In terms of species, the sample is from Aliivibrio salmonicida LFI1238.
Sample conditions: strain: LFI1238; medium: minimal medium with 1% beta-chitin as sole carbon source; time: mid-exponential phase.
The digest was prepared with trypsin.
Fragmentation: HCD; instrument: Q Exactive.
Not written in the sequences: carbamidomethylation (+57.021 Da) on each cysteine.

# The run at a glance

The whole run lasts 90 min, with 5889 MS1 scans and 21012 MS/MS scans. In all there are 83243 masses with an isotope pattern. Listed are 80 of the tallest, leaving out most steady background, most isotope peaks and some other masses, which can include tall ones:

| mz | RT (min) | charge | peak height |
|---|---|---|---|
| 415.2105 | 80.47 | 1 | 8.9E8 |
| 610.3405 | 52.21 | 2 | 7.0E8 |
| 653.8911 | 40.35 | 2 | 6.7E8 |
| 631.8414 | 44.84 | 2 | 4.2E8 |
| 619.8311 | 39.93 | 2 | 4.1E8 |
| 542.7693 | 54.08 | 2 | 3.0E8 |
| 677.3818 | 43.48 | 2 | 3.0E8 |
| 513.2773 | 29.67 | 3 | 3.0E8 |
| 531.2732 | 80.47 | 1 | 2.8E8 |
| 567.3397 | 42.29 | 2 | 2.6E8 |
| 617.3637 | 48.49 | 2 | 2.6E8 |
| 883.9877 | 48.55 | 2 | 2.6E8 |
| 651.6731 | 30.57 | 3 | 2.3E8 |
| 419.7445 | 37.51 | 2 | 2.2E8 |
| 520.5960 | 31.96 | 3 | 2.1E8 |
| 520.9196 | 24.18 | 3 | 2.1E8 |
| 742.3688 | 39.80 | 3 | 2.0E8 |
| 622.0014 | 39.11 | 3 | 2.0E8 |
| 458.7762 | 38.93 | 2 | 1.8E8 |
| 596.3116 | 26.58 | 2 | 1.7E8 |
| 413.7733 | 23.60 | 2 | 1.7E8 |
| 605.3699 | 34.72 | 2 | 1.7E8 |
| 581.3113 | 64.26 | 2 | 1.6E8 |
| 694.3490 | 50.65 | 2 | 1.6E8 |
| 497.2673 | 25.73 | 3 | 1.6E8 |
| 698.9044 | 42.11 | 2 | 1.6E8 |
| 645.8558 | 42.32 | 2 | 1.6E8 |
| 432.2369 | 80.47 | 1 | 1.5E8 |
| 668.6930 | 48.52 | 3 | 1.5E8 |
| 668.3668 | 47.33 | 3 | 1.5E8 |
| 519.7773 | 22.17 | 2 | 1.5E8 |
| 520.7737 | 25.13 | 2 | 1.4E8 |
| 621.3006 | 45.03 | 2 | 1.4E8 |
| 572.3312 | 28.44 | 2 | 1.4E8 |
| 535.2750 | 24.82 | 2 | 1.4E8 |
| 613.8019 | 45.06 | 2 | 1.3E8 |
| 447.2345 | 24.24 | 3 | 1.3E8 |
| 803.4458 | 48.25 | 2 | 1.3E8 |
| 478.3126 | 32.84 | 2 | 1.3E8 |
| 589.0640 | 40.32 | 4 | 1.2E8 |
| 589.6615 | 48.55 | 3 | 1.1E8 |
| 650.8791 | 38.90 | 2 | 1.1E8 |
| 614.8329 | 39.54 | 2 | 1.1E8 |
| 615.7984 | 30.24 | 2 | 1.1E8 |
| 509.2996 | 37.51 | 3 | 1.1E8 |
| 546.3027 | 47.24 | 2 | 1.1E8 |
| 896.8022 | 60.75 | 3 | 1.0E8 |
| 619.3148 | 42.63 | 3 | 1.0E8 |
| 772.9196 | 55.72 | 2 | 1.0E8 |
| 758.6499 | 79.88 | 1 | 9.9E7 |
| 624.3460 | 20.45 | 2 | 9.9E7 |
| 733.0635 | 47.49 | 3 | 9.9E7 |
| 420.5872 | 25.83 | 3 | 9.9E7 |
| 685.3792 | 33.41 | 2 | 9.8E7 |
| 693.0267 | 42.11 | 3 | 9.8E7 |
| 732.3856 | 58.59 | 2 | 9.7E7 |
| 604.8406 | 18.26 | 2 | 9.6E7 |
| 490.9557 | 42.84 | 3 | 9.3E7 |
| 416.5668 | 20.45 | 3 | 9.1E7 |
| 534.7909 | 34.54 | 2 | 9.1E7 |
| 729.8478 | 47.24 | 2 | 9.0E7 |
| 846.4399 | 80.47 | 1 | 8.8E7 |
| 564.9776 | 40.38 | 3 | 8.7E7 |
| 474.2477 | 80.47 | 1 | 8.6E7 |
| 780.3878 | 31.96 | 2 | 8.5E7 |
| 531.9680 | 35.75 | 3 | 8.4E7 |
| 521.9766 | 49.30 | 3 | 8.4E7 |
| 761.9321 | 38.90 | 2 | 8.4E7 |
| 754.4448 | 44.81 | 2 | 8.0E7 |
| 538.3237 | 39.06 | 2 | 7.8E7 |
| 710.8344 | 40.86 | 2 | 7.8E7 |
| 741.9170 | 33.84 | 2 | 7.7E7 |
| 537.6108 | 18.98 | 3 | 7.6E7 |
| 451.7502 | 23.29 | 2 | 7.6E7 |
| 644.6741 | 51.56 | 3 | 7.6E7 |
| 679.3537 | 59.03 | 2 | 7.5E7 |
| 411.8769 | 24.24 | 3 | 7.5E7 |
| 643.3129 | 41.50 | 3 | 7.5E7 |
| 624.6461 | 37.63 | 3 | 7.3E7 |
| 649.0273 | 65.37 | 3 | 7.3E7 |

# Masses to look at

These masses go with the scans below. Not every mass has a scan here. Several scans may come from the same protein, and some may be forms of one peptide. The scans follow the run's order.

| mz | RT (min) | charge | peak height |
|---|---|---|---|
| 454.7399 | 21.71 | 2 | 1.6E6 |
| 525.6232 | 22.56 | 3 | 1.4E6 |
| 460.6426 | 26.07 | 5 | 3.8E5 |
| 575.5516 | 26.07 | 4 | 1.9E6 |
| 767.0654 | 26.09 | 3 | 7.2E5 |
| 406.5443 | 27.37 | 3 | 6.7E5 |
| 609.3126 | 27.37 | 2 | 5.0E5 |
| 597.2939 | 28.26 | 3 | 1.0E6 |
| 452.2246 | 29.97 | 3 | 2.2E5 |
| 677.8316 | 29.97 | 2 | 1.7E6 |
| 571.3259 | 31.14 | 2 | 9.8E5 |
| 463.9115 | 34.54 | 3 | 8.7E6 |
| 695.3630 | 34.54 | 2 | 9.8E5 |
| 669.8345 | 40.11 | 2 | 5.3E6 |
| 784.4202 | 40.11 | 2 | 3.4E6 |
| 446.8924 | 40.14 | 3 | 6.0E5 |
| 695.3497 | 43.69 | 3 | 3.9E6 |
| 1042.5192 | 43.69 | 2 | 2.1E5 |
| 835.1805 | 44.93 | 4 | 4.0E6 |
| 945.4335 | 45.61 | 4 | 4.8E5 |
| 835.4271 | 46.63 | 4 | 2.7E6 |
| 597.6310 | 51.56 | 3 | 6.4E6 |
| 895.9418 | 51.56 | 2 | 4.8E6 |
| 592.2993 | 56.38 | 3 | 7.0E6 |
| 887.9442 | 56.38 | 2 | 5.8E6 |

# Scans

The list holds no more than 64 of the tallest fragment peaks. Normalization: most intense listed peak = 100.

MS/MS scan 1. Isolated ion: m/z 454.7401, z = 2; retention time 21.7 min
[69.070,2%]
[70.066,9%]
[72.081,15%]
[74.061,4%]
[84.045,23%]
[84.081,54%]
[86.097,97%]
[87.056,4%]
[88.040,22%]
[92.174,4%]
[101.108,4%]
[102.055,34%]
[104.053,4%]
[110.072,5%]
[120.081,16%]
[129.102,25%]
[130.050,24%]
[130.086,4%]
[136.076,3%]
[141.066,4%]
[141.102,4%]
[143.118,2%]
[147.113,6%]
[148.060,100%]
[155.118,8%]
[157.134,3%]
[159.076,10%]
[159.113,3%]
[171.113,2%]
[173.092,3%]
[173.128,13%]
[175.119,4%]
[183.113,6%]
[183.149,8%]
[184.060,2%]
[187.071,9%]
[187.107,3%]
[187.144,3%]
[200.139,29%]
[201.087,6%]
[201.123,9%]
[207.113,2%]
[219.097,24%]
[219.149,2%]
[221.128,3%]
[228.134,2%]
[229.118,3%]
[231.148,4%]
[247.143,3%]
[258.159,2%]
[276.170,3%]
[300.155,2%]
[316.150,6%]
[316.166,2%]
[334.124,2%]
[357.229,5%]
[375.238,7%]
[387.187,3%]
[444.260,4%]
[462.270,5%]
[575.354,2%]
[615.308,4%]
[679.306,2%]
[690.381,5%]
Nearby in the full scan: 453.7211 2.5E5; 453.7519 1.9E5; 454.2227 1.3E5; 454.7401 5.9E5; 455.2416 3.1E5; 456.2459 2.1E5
Likeliest peptide: KFVSIDAE
Confidence: very strong, 99%
Matched peaks: 148.060 y1+ | 86.097 Imm-L/I | 84.081 Imm-K-NH3 | 102.055 Imm-E | 130.050 y1-H2O+ | 219.097 y2+ | 84.045 Imm-E-H2O | 88.040 Imm-D | 120.081 Imm-F | 72.081 Imm-V | 173.128 internal SI-CO | 159.076 internal DA-CO | 187.071 internal DA | 201.123 internal SI | 375.238 b3+ | 201.087 y2-H2O+ | 316.150 internal SID | 183.113 internal SI-H2O | 462.270 b4+ | 357.229 b3-H2O+ | 690.381 b6+ | 444.260 b4-H2O+ | 101.108 a1+ | 229.118 internal ID | 276.170 b2+ | 387.187 internal SIDA | 187.107 internal VS | 159.113 internal VS-CO | 247.143 internal FV | 219.149 internal FV-CO | 258.159 b2-H2O+ | 575.354 b5+ | 300.155 internal IDA | 334.124 y3+

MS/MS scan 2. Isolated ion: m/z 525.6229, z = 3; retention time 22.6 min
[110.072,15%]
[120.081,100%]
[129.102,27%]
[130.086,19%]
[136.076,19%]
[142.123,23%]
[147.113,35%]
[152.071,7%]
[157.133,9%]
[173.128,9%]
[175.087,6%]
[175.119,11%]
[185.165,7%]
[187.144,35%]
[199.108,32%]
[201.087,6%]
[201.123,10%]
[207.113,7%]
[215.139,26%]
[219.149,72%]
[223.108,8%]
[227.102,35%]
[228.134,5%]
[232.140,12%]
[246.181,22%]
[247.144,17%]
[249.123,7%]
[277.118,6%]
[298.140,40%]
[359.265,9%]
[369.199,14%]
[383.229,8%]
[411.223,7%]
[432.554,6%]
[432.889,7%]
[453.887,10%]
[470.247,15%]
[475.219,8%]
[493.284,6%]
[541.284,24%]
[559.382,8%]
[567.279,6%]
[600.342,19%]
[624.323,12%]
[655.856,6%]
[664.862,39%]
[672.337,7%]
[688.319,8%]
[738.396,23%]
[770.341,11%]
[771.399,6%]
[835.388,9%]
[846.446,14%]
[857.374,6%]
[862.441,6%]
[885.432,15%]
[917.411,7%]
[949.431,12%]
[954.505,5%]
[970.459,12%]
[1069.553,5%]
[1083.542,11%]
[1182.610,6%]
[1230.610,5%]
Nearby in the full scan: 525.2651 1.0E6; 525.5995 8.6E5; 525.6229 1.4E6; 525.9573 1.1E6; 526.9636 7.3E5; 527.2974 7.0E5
Likeliest peptide: VFEGNRPTN(deam)SILVK
Confidence: weak, 55%
Lower-ranked matches: VFEGN(deam)RPTNSILVK [weak, 45%]
Matched peaks, assuming the first: 120.081 Imm-F | 219.149 a2+ | 664.862 y12++ | 147.113 y1+ | 129.102 y1-H2O+ | 738.396 y13++ | 246.181 y2+ | 600.342 y11++ | 130.086 y1-NH3+ | 247.144 b2+ | 359.265 y3+ | 559.382 y5+ | 655.856 y12-H2O++

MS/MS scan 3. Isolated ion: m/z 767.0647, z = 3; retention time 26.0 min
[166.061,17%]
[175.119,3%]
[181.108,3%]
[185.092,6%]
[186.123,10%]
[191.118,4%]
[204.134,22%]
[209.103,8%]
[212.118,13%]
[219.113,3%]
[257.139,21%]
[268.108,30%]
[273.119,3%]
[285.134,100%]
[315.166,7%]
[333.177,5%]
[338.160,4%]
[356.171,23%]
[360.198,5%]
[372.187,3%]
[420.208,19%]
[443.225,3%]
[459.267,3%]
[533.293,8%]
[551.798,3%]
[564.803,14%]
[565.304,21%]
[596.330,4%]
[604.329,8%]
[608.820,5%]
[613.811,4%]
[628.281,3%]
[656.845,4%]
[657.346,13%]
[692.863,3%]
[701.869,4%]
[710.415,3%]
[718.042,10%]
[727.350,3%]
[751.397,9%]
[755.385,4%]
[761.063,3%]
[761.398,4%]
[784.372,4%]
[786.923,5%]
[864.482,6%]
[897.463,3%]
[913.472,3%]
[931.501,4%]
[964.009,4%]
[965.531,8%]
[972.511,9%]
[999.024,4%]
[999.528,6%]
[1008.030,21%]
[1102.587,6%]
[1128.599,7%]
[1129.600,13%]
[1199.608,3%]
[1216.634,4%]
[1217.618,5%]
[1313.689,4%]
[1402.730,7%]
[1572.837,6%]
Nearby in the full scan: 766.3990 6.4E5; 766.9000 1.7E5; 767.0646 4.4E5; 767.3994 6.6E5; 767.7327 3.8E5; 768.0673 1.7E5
Likeliest peptide: FHAGTNVGIGKDHTLFALSEGK
Confidence: very strong, 99%
Matched peaks: 285.134 b2+ | 356.171 b3+ | 204.134 y2+ | 1008.030 y20++ | 257.139 a2+ | 420.208 y4+ | 186.123 y2-H2O+ | 718.042 y21+++ | 972.511 y19++ | 751.397 y7+ | 965.531 y9+ | 533.293 y5+ | 209.103 internal HA | 604.329 y6+ | 315.166 y3-H2O+ | 1402.730 y13+ | 999.528 y20-H2O++ isotope | 864.482 y8+ | 1102.587 y10+ | 1572.837 y15+ | 786.923 y15++ | 1217.618 y11+ | 333.177 y3+ | 999.024 y20-H2O++ | 761.398 prec-H2O+++ isotope | 784.372 b8+ | 338.160 b3-H2O+ | 191.118 internal FA-CO | 701.869 y13++ | 692.863 y13-H2O++ | 727.350 b7+ | 551.798 y10++ | 897.463 b9+ | 273.119 internal GTN | 219.113 internal FA | 181.108 internal HA-CO | 1199.608 y11-H2O+ | 372.187 internal GTNV | 761.063 prec-H2O+++ | 628.281 b6+

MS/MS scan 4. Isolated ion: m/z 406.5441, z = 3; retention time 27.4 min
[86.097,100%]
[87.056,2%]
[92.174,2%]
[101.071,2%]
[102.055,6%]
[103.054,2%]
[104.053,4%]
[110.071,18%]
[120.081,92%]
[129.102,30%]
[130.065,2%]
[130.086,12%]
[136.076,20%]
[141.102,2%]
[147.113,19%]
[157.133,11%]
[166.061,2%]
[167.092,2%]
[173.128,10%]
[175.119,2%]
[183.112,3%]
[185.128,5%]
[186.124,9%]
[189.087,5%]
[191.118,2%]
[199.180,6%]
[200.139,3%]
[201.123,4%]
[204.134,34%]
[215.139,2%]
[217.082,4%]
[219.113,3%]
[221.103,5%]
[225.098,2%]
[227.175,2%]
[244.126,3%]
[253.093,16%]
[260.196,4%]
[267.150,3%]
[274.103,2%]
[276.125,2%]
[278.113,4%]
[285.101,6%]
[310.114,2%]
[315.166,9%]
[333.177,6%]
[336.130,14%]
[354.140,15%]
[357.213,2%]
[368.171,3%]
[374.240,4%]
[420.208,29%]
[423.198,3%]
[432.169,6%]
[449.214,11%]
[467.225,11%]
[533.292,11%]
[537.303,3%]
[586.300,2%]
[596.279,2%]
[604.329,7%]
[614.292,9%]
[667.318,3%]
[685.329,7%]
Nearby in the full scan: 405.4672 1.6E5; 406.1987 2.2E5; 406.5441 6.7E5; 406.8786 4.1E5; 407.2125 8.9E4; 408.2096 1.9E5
Against scan 3, this peptide measures about 1081.56 Da lighter. Shared peaks include scan 3's y2+, y3+, y4+, y5+ and y6+.
Likeliest peptide: DHTLFALSEGK
Confidence: very strong, 99%
Matched peaks: 86.097 Imm-L/I | 120.081 Imm-F | 204.134 y2+ | 129.102 y1-H2O+ | 420.208 y4+ | 147.113 y1+ | 110.071 Imm-H | 253.093 b2+ | 354.140 b3+ | 336.130 b3-H2O+ | 130.086 y1-NH3+ | 467.225 b4+ | 533.292 y5+ | 449.214 b4-H2O+ | 157.133 internal AL-CO | 173.128 internal LS-CO | 186.124 y2-H2O+ | 315.166 y3-H2O+ | 614.292 b5+ | 604.329 y6+ | 685.329 b6+ | 333.177 y3+ | 102.055 Imm-E | 185.128 internal AL | 189.087 internal SE-CO | 217.082 internal SE | 201.123 internal LS | 667.318 b6-H2O+ | 183.112 internal LS-H2O | 219.113 internal FA | 267.150 y5++ | 596.279 b5-H2O+ | 191.118 internal FA-CO | 215.139 internal TL | 225.098 a2+ | 586.300 a5+ | 274.103 internal SEG | 167.092 y3++

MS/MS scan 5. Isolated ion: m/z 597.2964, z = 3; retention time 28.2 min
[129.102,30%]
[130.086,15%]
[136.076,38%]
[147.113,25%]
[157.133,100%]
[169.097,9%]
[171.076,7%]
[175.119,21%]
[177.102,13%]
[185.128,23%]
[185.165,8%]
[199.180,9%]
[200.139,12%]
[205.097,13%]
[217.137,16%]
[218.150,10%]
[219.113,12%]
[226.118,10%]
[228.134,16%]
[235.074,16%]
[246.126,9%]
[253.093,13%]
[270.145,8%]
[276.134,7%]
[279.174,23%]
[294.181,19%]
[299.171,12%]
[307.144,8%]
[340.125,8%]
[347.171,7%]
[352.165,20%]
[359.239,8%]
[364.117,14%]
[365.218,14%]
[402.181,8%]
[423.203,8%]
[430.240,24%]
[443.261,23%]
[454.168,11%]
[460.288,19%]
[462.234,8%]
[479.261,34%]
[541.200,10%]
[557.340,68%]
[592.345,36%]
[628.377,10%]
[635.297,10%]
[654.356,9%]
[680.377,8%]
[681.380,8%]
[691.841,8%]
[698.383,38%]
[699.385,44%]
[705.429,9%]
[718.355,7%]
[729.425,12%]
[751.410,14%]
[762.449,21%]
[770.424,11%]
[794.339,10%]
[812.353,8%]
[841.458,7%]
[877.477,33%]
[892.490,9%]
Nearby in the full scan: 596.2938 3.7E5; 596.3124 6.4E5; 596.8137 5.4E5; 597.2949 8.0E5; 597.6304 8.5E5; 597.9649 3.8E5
Likeliest peptide: AINSHDSSTN(deam)GLINAFK
Confidence: very strong, 99%
Matched peaks: 157.133 a2+ | 592.345 y5+ | 479.261 y4+ | 877.477 y8+ | 129.102 y1-H2O+ | 147.113 y1+ | 185.128 b2+ | 762.449 y7+ | 294.181 y2+ | 130.086 y1-NH3+ | 365.218 y3+ | 299.171 b3+ | 454.168 internal NSHD | 794.339 b8-H2O+ | 705.429 y6+ | 462.234 y4-NH3+ | 340.125 internal SHD | 812.353 b8+

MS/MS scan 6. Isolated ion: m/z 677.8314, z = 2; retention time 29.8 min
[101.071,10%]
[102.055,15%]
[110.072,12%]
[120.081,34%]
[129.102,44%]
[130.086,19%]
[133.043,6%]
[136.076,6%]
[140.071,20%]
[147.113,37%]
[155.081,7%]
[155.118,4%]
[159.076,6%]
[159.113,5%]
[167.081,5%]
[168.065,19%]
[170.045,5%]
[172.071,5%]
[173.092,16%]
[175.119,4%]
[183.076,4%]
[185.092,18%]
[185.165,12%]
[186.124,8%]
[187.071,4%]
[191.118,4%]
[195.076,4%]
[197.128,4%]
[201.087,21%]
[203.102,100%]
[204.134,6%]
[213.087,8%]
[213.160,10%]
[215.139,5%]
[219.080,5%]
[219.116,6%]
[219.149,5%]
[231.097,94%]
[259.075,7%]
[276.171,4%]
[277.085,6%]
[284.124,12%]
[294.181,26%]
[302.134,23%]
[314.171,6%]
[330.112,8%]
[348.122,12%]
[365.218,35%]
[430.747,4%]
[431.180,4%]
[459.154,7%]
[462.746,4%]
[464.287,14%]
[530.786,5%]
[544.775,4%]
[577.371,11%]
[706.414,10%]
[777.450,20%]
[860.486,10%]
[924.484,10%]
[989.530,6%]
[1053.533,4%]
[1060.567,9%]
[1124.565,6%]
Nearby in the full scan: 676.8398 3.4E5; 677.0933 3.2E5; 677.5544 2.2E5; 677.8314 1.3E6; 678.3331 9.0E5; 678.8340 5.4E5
Likeliest peptide: TEAEM(ox)AELVAFK
Confidence: very strong, 99%
Matched peaks: 203.102 a2+ | 231.097 b2+ | 129.102 y1-H2O+ | 147.113 y1+ | 365.218 y3+ | 120.081 Imm-F | 294.181 y2+ | 302.134 b3+ | 201.087 internal EA | 777.450 y7+ | 130.086 y1-NH3+ | 173.092 internal EA-CO | 102.055 Imm-E | 464.287 y4+ | 348.122 internal AEM(ox) | 284.124 b3-H2O+ | 185.165 internal LV-CO | 577.371 y5+ | 924.484 y8+ | 706.414 y6+ | 860.486 y8-CH4SO+ | 213.160 internal LV | 1060.567 y10-CH4SO+ | 330.112 internal AEM(ox)-H2O | 213.087 b2-H2O+ | 259.075 internal EM(ox)-H2O | 1124.565 y10+ | 277.085 internal EM(ox) | 314.171 internal AEL | 989.530 y9-CH4SO+ | 219.080 internal M(ox)A | 462.746 y8++ | 1053.533 y9+ | 183.076 internal EA-H2O | 430.747 y8-CH4SO++ | 431.180 b4+ | 276.171 y2-H2O+

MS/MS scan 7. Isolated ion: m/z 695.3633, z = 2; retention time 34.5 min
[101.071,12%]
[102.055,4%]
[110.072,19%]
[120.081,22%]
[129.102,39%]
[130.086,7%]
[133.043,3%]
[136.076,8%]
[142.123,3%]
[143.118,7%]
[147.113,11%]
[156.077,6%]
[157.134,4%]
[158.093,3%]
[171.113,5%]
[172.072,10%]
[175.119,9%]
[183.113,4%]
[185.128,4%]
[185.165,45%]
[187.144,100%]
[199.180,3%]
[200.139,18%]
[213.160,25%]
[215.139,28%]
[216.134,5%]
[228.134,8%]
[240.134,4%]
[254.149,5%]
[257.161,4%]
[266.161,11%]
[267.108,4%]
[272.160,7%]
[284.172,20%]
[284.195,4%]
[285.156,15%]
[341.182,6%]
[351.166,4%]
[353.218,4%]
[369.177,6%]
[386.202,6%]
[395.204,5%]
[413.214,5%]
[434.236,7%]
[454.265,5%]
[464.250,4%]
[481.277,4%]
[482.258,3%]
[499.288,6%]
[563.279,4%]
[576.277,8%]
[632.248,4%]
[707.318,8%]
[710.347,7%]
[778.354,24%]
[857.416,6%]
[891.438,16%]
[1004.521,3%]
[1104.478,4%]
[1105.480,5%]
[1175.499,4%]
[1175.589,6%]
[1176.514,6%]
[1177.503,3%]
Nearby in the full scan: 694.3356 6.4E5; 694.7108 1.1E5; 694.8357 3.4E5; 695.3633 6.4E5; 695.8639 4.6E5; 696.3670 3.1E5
Likeliest peptide: TLGNLIAMYEHK
Confidence: very strong, 99%
Matched peaks: 187.144 a2+ | 129.102 y1-H2O+ | 215.139 b2+ | 778.354 y6+ | 284.172 y2+ | 110.072 Imm-H | 200.139 internal NL-CO | 891.438 y7+ | 285.156 internal LGN | 147.113 y1+ | 266.161 y2-H2O+ | 172.072 internal GN | 228.134 internal NL | 136.076 Imm-Y | 576.277 y4+ | 707.318 y5+ | 143.118 internal LG-CO | 272.160 b3+ | 130.086 y1-NH3+ | 386.202 b4+ | 499.288 b5+ | 1175.589 y10+ | 369.177 b4-NH3+ | 254.149 b3-H2O+ | 413.214 y3+ | 171.113 internal LG | 395.204 y3-H2O+ | 267.108 internal EH | 481.277 b5-H2O+ | 157.134 internal IA-CO | 185.128 internal IA | 102.055 Imm-E | 482.258 b5-NH3+ | 1004.521 y8+

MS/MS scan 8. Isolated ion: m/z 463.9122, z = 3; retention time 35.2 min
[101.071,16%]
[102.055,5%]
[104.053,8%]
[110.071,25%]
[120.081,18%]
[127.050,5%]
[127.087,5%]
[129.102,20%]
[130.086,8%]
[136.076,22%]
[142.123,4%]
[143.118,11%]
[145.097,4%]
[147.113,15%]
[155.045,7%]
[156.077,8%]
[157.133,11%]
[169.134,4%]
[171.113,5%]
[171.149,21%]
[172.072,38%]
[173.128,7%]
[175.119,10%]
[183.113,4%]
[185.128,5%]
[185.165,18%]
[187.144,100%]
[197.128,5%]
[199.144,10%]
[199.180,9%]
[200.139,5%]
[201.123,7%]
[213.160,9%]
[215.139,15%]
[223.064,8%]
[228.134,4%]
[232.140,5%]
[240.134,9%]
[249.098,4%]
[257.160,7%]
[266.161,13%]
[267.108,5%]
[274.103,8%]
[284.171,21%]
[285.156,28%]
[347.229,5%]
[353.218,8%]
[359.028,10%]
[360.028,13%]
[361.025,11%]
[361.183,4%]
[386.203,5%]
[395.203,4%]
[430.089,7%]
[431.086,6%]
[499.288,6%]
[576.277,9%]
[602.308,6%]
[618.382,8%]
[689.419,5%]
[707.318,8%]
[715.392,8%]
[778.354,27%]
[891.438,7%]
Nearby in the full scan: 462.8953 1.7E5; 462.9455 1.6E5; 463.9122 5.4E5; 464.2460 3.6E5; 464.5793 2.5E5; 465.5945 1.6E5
The same neutral mass as scan 7, in a different charge state. The peaks in common include that scan's b4+, b5+, y1+, y2+, y4+, y5+, y6+ and y7+.
Likeliest peptide: TLGNLIAMYEHK
Confidence: very strong, 99%
Matched peaks: 187.144 a2+ | 285.156 internal LGN | 778.354 y6+ | 110.071 Imm-H | 136.076 Imm-Y | 284.171 y2+ | 129.102 y1-H2O+ | 147.113 y1+ | 215.139 b2+ | 266.161 y2-H2O+ | 576.277 y4+ | 130.086 y1-NH3+ | 104.053 Imm-M | 707.318 y5+ | 891.438 y7+ | 499.288 b5+ | 386.203 b4+ | 102.055 Imm-E | 197.128 b2-H2O+ | 395.203 y3-H2O+

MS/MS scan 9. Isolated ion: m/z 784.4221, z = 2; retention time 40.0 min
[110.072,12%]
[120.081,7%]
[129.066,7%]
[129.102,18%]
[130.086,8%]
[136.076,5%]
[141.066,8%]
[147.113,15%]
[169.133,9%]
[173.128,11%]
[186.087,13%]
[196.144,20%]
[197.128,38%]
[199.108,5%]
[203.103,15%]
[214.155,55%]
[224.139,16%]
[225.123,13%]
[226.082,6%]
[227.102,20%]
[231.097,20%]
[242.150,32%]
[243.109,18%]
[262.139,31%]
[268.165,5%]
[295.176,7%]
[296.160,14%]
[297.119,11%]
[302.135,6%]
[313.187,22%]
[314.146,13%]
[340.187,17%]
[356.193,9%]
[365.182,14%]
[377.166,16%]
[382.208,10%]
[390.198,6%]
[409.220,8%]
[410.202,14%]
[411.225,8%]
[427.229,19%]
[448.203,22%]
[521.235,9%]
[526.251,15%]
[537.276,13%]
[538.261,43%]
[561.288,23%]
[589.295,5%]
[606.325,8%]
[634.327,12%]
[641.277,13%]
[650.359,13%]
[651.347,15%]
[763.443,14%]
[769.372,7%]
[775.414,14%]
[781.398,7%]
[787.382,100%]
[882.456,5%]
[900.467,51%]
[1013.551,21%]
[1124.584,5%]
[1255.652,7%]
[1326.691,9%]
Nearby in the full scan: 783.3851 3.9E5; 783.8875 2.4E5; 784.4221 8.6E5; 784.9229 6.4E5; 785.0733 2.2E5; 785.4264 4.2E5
Likeliest peptide: QLANQILPELADDK
Confidence: very strong, 99%
Matched peaks: 787.382 y7+ | 214.155 a2+ | 900.467 y8+ | 538.261 b5-NH3+ | 242.150 b2+ | 262.139 y2+ | 561.288 y5+ | 313.187 b3+ | 448.203 y4+ | 1013.551 y9+ | 227.102 internal PE | 427.229 b4+ | 129.102 y1-H2O+ | 243.109 internal NQ | 340.187 internal LPE | 377.166 y3+ | 224.139 b2-H2O+ | 651.347 b6-NH3+ | 526.251 internal PELAD | 147.113 y1+ | 296.160 b3-NH3+ | 410.202 b4-NH3+ | 763.443 b7-H2O+ | 775.414 prec-H2O++ | 186.087 internal AN | 650.359 b6-H2O+ | 225.123 b2-NH3+ | 314.146 internal ANQ | 537.276 b5-H2O+ | 641.277 internal PELADD | 356.193 internal NQI | 1326.691 y12+ | 130.086 y1-NH3+ | 411.225 internal PELA | 409.220 b4-H2O+ | 769.372 y7-H2O+ | 295.176 b3-H2O+ | 1255.652 y11+ | 882.456 y8-H2O+ | 199.108 internal PE-CO | 1124.584 y10-NH3+

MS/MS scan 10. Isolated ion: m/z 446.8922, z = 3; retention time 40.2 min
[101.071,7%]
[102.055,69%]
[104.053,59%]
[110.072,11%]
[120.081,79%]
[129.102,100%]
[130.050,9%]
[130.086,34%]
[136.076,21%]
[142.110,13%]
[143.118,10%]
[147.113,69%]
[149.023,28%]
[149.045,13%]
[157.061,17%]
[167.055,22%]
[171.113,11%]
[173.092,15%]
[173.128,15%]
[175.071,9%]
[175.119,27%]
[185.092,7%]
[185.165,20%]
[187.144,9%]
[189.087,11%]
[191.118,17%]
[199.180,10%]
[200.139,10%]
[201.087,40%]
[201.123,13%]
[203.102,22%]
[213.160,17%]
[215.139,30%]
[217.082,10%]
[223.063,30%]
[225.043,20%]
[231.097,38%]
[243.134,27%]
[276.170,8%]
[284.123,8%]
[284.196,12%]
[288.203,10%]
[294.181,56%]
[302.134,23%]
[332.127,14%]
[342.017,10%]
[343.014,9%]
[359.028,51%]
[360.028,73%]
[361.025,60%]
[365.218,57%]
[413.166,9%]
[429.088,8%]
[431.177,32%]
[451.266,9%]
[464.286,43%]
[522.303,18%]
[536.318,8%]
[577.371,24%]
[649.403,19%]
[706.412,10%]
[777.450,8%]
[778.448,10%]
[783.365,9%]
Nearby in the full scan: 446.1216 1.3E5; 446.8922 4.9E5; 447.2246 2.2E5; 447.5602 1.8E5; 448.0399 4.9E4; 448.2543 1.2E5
Against scan 6, this peptide measures about 15.99 Da lighter. The peaks in common include scan 6's b4+, y1+, y2+, y3+, y4+, y5+, y6+ and y7+.
Likeliest peptide: TEAEMAELVAFK
Confidence: very strong, 99%
Matched peaks: 129.102 y1-H2O+ | 120.081 Imm-F | 102.055 Imm-E | 147.113 y1+ | 104.053 Imm-M | 365.218 y3+ | 294.181 y2+ | 464.286 y4+ | 231.097 b2+ | 130.086 y1-NH3+ | 431.177 b4+ | 577.371 y5+ | 302.134 b3+ | 203.102 a2+ | 332.127 internal AEM | 284.196 internal LVA | 706.412 y6+ | 413.166 b4-H2O+ | 276.170 y2-H2O+ | 777.450 y7+ | 284.123 b3-H2O+

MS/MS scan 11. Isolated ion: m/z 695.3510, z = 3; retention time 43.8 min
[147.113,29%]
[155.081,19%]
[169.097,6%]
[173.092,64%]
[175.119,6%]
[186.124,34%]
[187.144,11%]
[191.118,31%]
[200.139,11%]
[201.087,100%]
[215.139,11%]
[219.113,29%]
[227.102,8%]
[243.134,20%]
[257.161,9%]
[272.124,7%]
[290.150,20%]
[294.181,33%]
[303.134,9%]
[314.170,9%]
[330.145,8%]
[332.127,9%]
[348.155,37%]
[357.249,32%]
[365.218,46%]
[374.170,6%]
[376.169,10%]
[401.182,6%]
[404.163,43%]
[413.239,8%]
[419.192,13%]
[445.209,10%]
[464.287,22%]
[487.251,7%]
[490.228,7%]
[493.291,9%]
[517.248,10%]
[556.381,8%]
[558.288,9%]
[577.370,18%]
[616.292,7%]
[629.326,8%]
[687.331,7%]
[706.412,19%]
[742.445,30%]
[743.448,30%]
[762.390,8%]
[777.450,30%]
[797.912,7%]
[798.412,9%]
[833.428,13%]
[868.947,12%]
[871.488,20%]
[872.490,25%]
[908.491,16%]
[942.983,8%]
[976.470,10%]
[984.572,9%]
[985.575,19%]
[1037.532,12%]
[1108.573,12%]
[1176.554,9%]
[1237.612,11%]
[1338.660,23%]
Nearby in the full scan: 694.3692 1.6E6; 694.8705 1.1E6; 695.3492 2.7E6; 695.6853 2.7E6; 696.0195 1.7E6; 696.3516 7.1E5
Against scan 10, this peptide measures about 745.38 Da heavier. The peaks in common include scan 10's y1+, y2+, y3+, y4+, y5+, y6+ and y7+. Shifted by that mass: scan 10's b2+ to 976.470 (b10+ here), b4+ to 1176.554 (b12+ here).
Likeliest peptide: AEFAAAGKTEAEMAELVAFK
Confidence: very strong, 99%
Matched peaks: 201.087 b2+ | 173.092 a2+ | 365.218 y3+ | 348.155 b3+ | 186.124 internal GK | 294.181 y2+ | 191.118 internal FA-CO | 777.450 y7+ | 219.113 internal FA | 147.113 y1+ | 1338.660 y12+ | 464.287 y4+ | 290.150 internal FAA | 243.134 internal EL | 706.412 y6+ | 577.370 y5+ | 908.491 y8+ | 419.192 b4+ | 833.428 y16++ | 1108.573 y10+ | 1037.532 y9+ | 868.947 y17++ | 1237.612 y11+ | 215.139 internal EL-CO | 445.209 internal MAEL | 976.470 b10+ | 1176.554 b12+ | 798.412 y15++ isotope | 257.161 internal AGK | 332.127 internal AEM | 314.170 internal AEL | 330.145 b3-H2O+ | 413.239 internal AELV | 762.390 y14++ | 490.228 b5+ | 797.912 y15++ | 401.182 b4-H2O+

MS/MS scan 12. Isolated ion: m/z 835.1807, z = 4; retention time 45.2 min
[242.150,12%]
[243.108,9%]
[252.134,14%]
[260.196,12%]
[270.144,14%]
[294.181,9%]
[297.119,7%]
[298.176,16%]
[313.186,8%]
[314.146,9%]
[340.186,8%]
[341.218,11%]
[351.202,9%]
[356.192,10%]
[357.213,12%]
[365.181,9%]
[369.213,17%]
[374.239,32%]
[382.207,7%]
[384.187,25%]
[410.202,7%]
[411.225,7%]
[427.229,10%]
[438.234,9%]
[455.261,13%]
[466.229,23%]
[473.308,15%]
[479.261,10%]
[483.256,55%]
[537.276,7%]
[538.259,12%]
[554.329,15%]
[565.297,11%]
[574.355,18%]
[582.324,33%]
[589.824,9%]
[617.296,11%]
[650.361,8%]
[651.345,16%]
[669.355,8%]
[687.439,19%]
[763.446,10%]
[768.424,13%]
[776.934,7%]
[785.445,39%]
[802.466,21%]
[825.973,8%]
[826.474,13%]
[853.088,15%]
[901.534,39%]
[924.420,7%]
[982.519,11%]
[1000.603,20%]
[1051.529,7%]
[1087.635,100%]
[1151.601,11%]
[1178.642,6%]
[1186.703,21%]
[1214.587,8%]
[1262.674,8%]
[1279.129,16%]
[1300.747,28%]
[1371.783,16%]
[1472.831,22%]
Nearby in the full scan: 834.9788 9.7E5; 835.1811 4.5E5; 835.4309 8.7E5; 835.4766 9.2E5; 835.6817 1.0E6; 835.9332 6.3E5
Relative to scan 9, the neutral mass is about 1769.86 Da heavier. Shared peaks include scan 9's b2+, b3+ and b4+.
Likeliest peptide: QLANQILPELADDKAINSHDSSTNGLINAFK
Confidence: weak, 60%
Matched peaks: 1279.129 y24++ | 651.345 b6-NH3+ | 853.088 y24+++ | 538.259 b5-NH3+ | 242.150 b2+ | 1151.601 y11+ | 427.229 b4+ | 479.261 y4+ | 763.446 b7-H2O+ | 294.181 y2+ | 650.361 b6-H2O+ | 313.186 b3+ | 537.276 b5-H2O+ | 410.202 b4-NH3+
Likely co-fragmented peptide: VPTANVSVVDLTVNLK, charge 2, m/z 834.98; its peaks: 260.196 y2+ | 298.176 b3+ | 369.213 b4+ | 374.239 y3+ | 473.308 y4+ | 483.256 b5+ | 574.355 y5+ | 582.324 b6+ | 669.355 b7+ | 687.439 y6+ | 768.424 b8+ | 802.466 y7+ | 901.534 y8+ | 982.519 b10+ | 1000.603 y9+ | 1087.635 y10+ | 1186.703 y11+ | 1300.747 y12+ | 1371.783 y13+ | 1472.831 y14+

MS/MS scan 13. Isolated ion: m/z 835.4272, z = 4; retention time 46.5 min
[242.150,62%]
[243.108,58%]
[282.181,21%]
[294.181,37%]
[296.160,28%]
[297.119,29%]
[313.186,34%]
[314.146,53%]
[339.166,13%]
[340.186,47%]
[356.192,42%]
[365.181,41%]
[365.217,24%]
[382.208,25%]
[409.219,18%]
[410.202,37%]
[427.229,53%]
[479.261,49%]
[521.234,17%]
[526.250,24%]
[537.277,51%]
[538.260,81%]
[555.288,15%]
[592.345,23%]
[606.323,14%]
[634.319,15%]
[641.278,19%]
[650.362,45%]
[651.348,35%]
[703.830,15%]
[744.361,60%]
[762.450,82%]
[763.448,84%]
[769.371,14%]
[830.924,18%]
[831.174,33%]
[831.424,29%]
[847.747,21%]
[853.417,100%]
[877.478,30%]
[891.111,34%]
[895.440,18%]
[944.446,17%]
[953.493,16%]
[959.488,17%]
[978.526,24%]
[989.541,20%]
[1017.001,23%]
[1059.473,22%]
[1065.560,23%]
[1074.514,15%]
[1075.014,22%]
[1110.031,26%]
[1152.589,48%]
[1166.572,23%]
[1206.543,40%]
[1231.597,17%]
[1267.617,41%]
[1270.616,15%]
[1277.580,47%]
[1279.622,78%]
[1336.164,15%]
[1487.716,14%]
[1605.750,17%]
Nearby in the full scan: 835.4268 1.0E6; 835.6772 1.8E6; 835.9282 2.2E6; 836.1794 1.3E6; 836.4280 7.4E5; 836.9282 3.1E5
Against scan 5, the neutral mass is about 1548.81 Da heavier. Shared peaks include scan 5's y2+, y3+, y4+, y5+, y7+ and y8+.
Likeliest peptide: QLANQILPELADDKAINSHDSSTN(deam)GLINAFK
Confidence: very strong, 99%
Matched peaks: 853.417 y24+++ | 763.448 b7-H2O+ | 762.450 y7+ | 538.260 b5-NH3+ | 1279.622 y24++ | 242.150 b2+ | 243.108 internal NQ | 427.229 b4+ | 314.146 internal ANQ | 537.277 b5-H2O+ | 479.261 y4+ | 1152.589 y11+ | 340.186 internal LPE | 650.362 b6-H2O+ | 356.192 internal NQI | 1267.617 y12+ | 294.181 y2+ | 410.202 b4-NH3+ | 651.348 b6-NH3+ | 313.186 b3+ | 891.111 y25+++ | 831.174 prec-NH3++++ | 877.478 y8+ | 831.424 prec-NH3++++ isotope | 296.160 b3-NH3+ | 1110.031 y21++ | 365.217 y3+ | 526.250 internal PELAD | 978.526 y9+ | 1017.001 y19++ | 1166.572 y22++ | 592.345 y5+ | 1065.560 y10+ | 1075.014 y20++ isotope | 989.541 b9-H2O+ | 641.278 internal PELADD | 895.440 y17++ | 409.219 b4-H2O+ | 830.924 prec-H2O++++ | 959.488 y18++ | 1605.750 y15+ | 1270.616 y24-H2O++ | 1336.164 y25++ | 555.288 b5+ | 1074.514 y20++

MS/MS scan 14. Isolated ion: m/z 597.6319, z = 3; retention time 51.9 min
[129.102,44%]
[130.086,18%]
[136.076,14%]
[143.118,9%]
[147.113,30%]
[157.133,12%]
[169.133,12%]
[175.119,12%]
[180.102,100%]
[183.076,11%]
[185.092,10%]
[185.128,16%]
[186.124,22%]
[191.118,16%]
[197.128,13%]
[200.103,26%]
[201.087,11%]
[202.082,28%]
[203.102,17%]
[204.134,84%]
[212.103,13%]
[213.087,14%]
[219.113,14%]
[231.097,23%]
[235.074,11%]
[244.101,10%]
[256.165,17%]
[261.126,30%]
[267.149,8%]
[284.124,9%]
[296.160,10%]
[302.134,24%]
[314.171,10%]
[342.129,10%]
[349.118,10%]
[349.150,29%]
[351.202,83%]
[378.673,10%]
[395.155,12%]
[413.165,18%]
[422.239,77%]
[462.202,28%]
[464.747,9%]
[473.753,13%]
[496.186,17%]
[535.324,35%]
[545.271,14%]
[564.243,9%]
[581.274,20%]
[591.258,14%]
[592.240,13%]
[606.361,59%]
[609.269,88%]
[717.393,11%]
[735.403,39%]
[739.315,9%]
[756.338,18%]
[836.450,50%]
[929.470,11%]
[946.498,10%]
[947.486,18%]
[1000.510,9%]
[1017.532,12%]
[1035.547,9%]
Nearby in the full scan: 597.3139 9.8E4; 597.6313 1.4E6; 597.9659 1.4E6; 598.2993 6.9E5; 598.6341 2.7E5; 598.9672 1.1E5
Likeliest peptide: LM(ox)SNFFAQTEALAFGK
Confidence: very strong, 99%
Matched peaks: 609.269 b5+ | 204.134 y2+ | 351.202 y3+ | 422.239 y4+ | 606.361 y6+ | 836.450 y8+ | 129.102 y1-H2O+ | 735.403 y7+ | 535.324 y5+ | 147.113 y1+ | 261.126 b2+ | 349.150 internal SNF | 462.202 b4+ | 202.082 internal SN | 200.103 internal AQ | 302.134 internal TEA | 231.097 internal TE | 186.124 y2-H2O+ | 581.274 a5+ | 947.486 y9-NH3+ | 130.086 y1-NH3+ | 756.338 b6+ | 496.186 internal M(ox)SNF | 203.102 internal TE-CO | 256.165 internal ALA | 191.118 internal FA-CO | 185.128 internal AL | 219.113 internal FA | 213.087 internal TE-H2O | 545.271 b5-CH4SO+ | 591.258 b5-H2O+ | 473.753 y9-H2O++ | 197.128 b2-CH4SO+ | 592.240 b5-NH3+ | 157.133 internal AL-CO | 1017.532 y10-H2O+ | 183.076 internal EA-H2O | 235.074 internal M(ox)S | 201.087 internal EA | 717.393 y7-H2O+ | 296.160 internal EAL-H2O | 314.171 internal EAL | 946.498 y9-H2O+ | 349.118 internal M(ox)SN | 284.124 internal TEA-H2O | 1035.547 y10+ | 739.315 b6-NH3+

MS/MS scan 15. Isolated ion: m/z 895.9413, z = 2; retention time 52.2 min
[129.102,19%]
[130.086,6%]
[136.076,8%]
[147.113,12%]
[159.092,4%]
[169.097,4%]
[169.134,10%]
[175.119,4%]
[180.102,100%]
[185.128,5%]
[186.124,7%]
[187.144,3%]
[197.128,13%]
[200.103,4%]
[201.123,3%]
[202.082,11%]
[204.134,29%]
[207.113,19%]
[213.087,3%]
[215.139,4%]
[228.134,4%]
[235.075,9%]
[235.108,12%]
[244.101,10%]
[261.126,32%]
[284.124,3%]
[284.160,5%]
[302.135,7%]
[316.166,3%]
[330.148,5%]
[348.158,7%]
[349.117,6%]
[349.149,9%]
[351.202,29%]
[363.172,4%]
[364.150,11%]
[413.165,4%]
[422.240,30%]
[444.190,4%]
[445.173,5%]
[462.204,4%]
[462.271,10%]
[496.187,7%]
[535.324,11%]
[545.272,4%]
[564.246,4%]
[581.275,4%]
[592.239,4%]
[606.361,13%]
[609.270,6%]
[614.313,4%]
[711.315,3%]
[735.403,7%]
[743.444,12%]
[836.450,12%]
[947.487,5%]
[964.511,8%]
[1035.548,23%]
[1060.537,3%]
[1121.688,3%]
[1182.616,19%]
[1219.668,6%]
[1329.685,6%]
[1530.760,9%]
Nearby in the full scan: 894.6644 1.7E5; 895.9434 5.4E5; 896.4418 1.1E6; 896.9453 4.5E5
The same neutral mass as scan 14, at another charge and at about the same time. The peaks in common include scan 14's y2+, y3+, y4+, y5+, y6+, y7+, y8+ and y10+.
Likeliest peptide: LM(ox)SNFFAQTEALAFGK
Confidence: very strong, 99%
Matched peaks: 261.126 b2+ | 422.240 y4+ | 204.134 y2+ | 351.202 y3+ | 1035.548 y10+ | 1182.616 y11+ | 129.102 y1-H2O+ | 606.361 y6+ | 197.128 b2-CH4SO+ | 836.450 y8+ | 147.113 y1+ | 535.324 y5+ | 202.082 internal SN | 1530.760 y14+ | 349.149 internal SNF | 235.075 internal M(ox)S | 964.511 y9+ | 186.124 y2-H2O+ | 735.403 y7+ | 348.158 b3+ | 496.187 internal M(ox)SNF | 302.135 internal TEA | 130.086 y1-NH3+ | 1329.685 y12+ | 609.270 b5+ | 349.117 internal M(ox)SN | 185.128 internal AL | 284.160 b3-CH4SO+ | 947.487 y9-NH3+ | 445.173 b4-NH3+ | 330.148 b3-H2O+ | 545.272 b5-CH4SO+ | 462.204 b4+ | 444.190 b4-H2O+ | 592.239 b5-NH3+ | 581.275 a5+ | 200.103 internal AQ | 284.124 internal TEA-H2O

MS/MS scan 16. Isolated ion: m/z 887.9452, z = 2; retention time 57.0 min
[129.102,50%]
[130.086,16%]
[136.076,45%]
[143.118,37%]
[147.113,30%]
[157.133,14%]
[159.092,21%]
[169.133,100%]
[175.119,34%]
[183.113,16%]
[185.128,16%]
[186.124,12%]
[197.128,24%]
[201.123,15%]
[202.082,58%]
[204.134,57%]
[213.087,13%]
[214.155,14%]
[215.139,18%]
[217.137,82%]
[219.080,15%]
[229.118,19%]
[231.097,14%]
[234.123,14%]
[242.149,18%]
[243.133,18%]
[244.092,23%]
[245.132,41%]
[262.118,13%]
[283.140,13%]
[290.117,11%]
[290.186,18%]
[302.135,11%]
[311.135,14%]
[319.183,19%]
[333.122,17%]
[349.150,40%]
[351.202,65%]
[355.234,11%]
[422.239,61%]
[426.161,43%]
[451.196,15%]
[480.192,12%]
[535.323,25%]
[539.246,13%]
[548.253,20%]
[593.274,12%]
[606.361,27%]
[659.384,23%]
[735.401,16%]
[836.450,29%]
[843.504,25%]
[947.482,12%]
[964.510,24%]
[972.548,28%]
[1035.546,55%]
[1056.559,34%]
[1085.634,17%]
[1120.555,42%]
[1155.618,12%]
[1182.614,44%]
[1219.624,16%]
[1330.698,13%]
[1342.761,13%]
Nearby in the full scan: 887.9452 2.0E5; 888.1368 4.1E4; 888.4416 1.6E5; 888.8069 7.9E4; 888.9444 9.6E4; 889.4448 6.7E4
Relative to scan 15, the neutral mass is about 15.99 Da lighter. Recurring here: that scan's y4+, y5+, y6+, y7+, y8+, y9+, y10+ and y11+. Shifted by that mass: that scan's b2+ to 245.132, b5+ to 593.274.
Likeliest peptide: LMSNFFAQTEALAFGK
Confidence: very strong, 99%
Matched peaks: 217.137 a2+ | 351.202 y3+ | 422.239 y4+ | 204.134 y2+ | 1035.546 y10+ | 129.102 y1-H2O+ | 1182.614 y11+ | 245.132 b2+ | 349.150 internal SNF | 147.113 y1+ | 836.450 y8+ | 606.361 y6+ | 535.323 y5+ | 964.510 y9+ | 333.122 internal MSN | 130.086 y1-NH3+ | 735.401 y7+ | 947.482 y9-NH3+ | 186.124 y2-H2O+ | 593.274 b5+ | 480.192 internal MSNF | 302.135 internal TEA

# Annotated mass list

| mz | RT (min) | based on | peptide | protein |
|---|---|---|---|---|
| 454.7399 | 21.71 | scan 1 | KFVSIDAE | rpmA |
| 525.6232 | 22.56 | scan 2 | VFEGNRPTN(deam)SILVK (site uncertain) | pgi |
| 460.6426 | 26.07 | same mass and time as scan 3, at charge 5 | FHAGTNVGIGKDHTLFALSEGK | rpmA |
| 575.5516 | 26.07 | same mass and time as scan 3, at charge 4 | FHAGTNVGIGKDHTLFALSEGK | rpmA |
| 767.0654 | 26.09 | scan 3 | FHAGTNVGIGKDHTLFALSEGK | rpmA |
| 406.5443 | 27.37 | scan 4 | DHTLFALSEGK | rpmA |
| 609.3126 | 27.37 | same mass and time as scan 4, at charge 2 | DHTLFALSEGK | rpmA |
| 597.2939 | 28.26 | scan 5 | AINSHDSSTN(deam)GLINAFK | pgi |
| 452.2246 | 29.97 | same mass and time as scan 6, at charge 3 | TEAEM(ox)AELVAFK | pgi |
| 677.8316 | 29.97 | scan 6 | TEAEM(ox)AELVAFK | pgi |
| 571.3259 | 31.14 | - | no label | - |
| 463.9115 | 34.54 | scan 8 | TLGNLIAMYEHK | pgi |
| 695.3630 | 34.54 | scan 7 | TLGNLIAMYEHK | pgi |
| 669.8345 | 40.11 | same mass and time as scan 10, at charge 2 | TEAEMAELVAFK | pgi |
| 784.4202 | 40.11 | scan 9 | QLANQILPELADDK | pgi |
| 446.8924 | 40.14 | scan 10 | TEAEMAELVAFK | pgi |
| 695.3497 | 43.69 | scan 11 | AEFAAAGKTEAEMAELVAFK | pgi |
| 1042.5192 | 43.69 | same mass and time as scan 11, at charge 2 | AEFAAAGKTEAEMAELVAFK | pgi |
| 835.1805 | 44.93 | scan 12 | QLANQILPELADDKAINSHDSSTNGLINAFK (uncertain) | pgi, if the peptide is right |
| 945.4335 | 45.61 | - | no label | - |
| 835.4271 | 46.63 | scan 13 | QLANQILPELADDKAINSHDSSTN(deam)GLINAFK | pgi |
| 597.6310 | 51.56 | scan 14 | LM(ox)SNFFAQTEALAFGK | pgi |
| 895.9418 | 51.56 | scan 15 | LM(ox)SNFFAQTEALAFGK | pgi |
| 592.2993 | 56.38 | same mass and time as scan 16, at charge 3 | LMSNFFAQTEALAFGK | pgi |
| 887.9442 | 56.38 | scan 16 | LMSNFFAQTEALAFGK | pgi |

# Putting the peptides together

- Scans 1, 3 and 4: 3 peptides of Large ribosomal subunit protein bL27 (rpmA, B6EL42). These scans cover residues 45-66 and 78-85 of its 85 residues.
- Scans 2, 5, 6, 7, 8, 9, 10, 11, 13, 14, 15 and 16: 8 peptides of Glucose-6-phosphate isomerase (pgi, B6ELK8). These scans cover residues 421-436, 443-476, 482-493 and 516-546 of its 550 residues. Scan 12 may belong here too.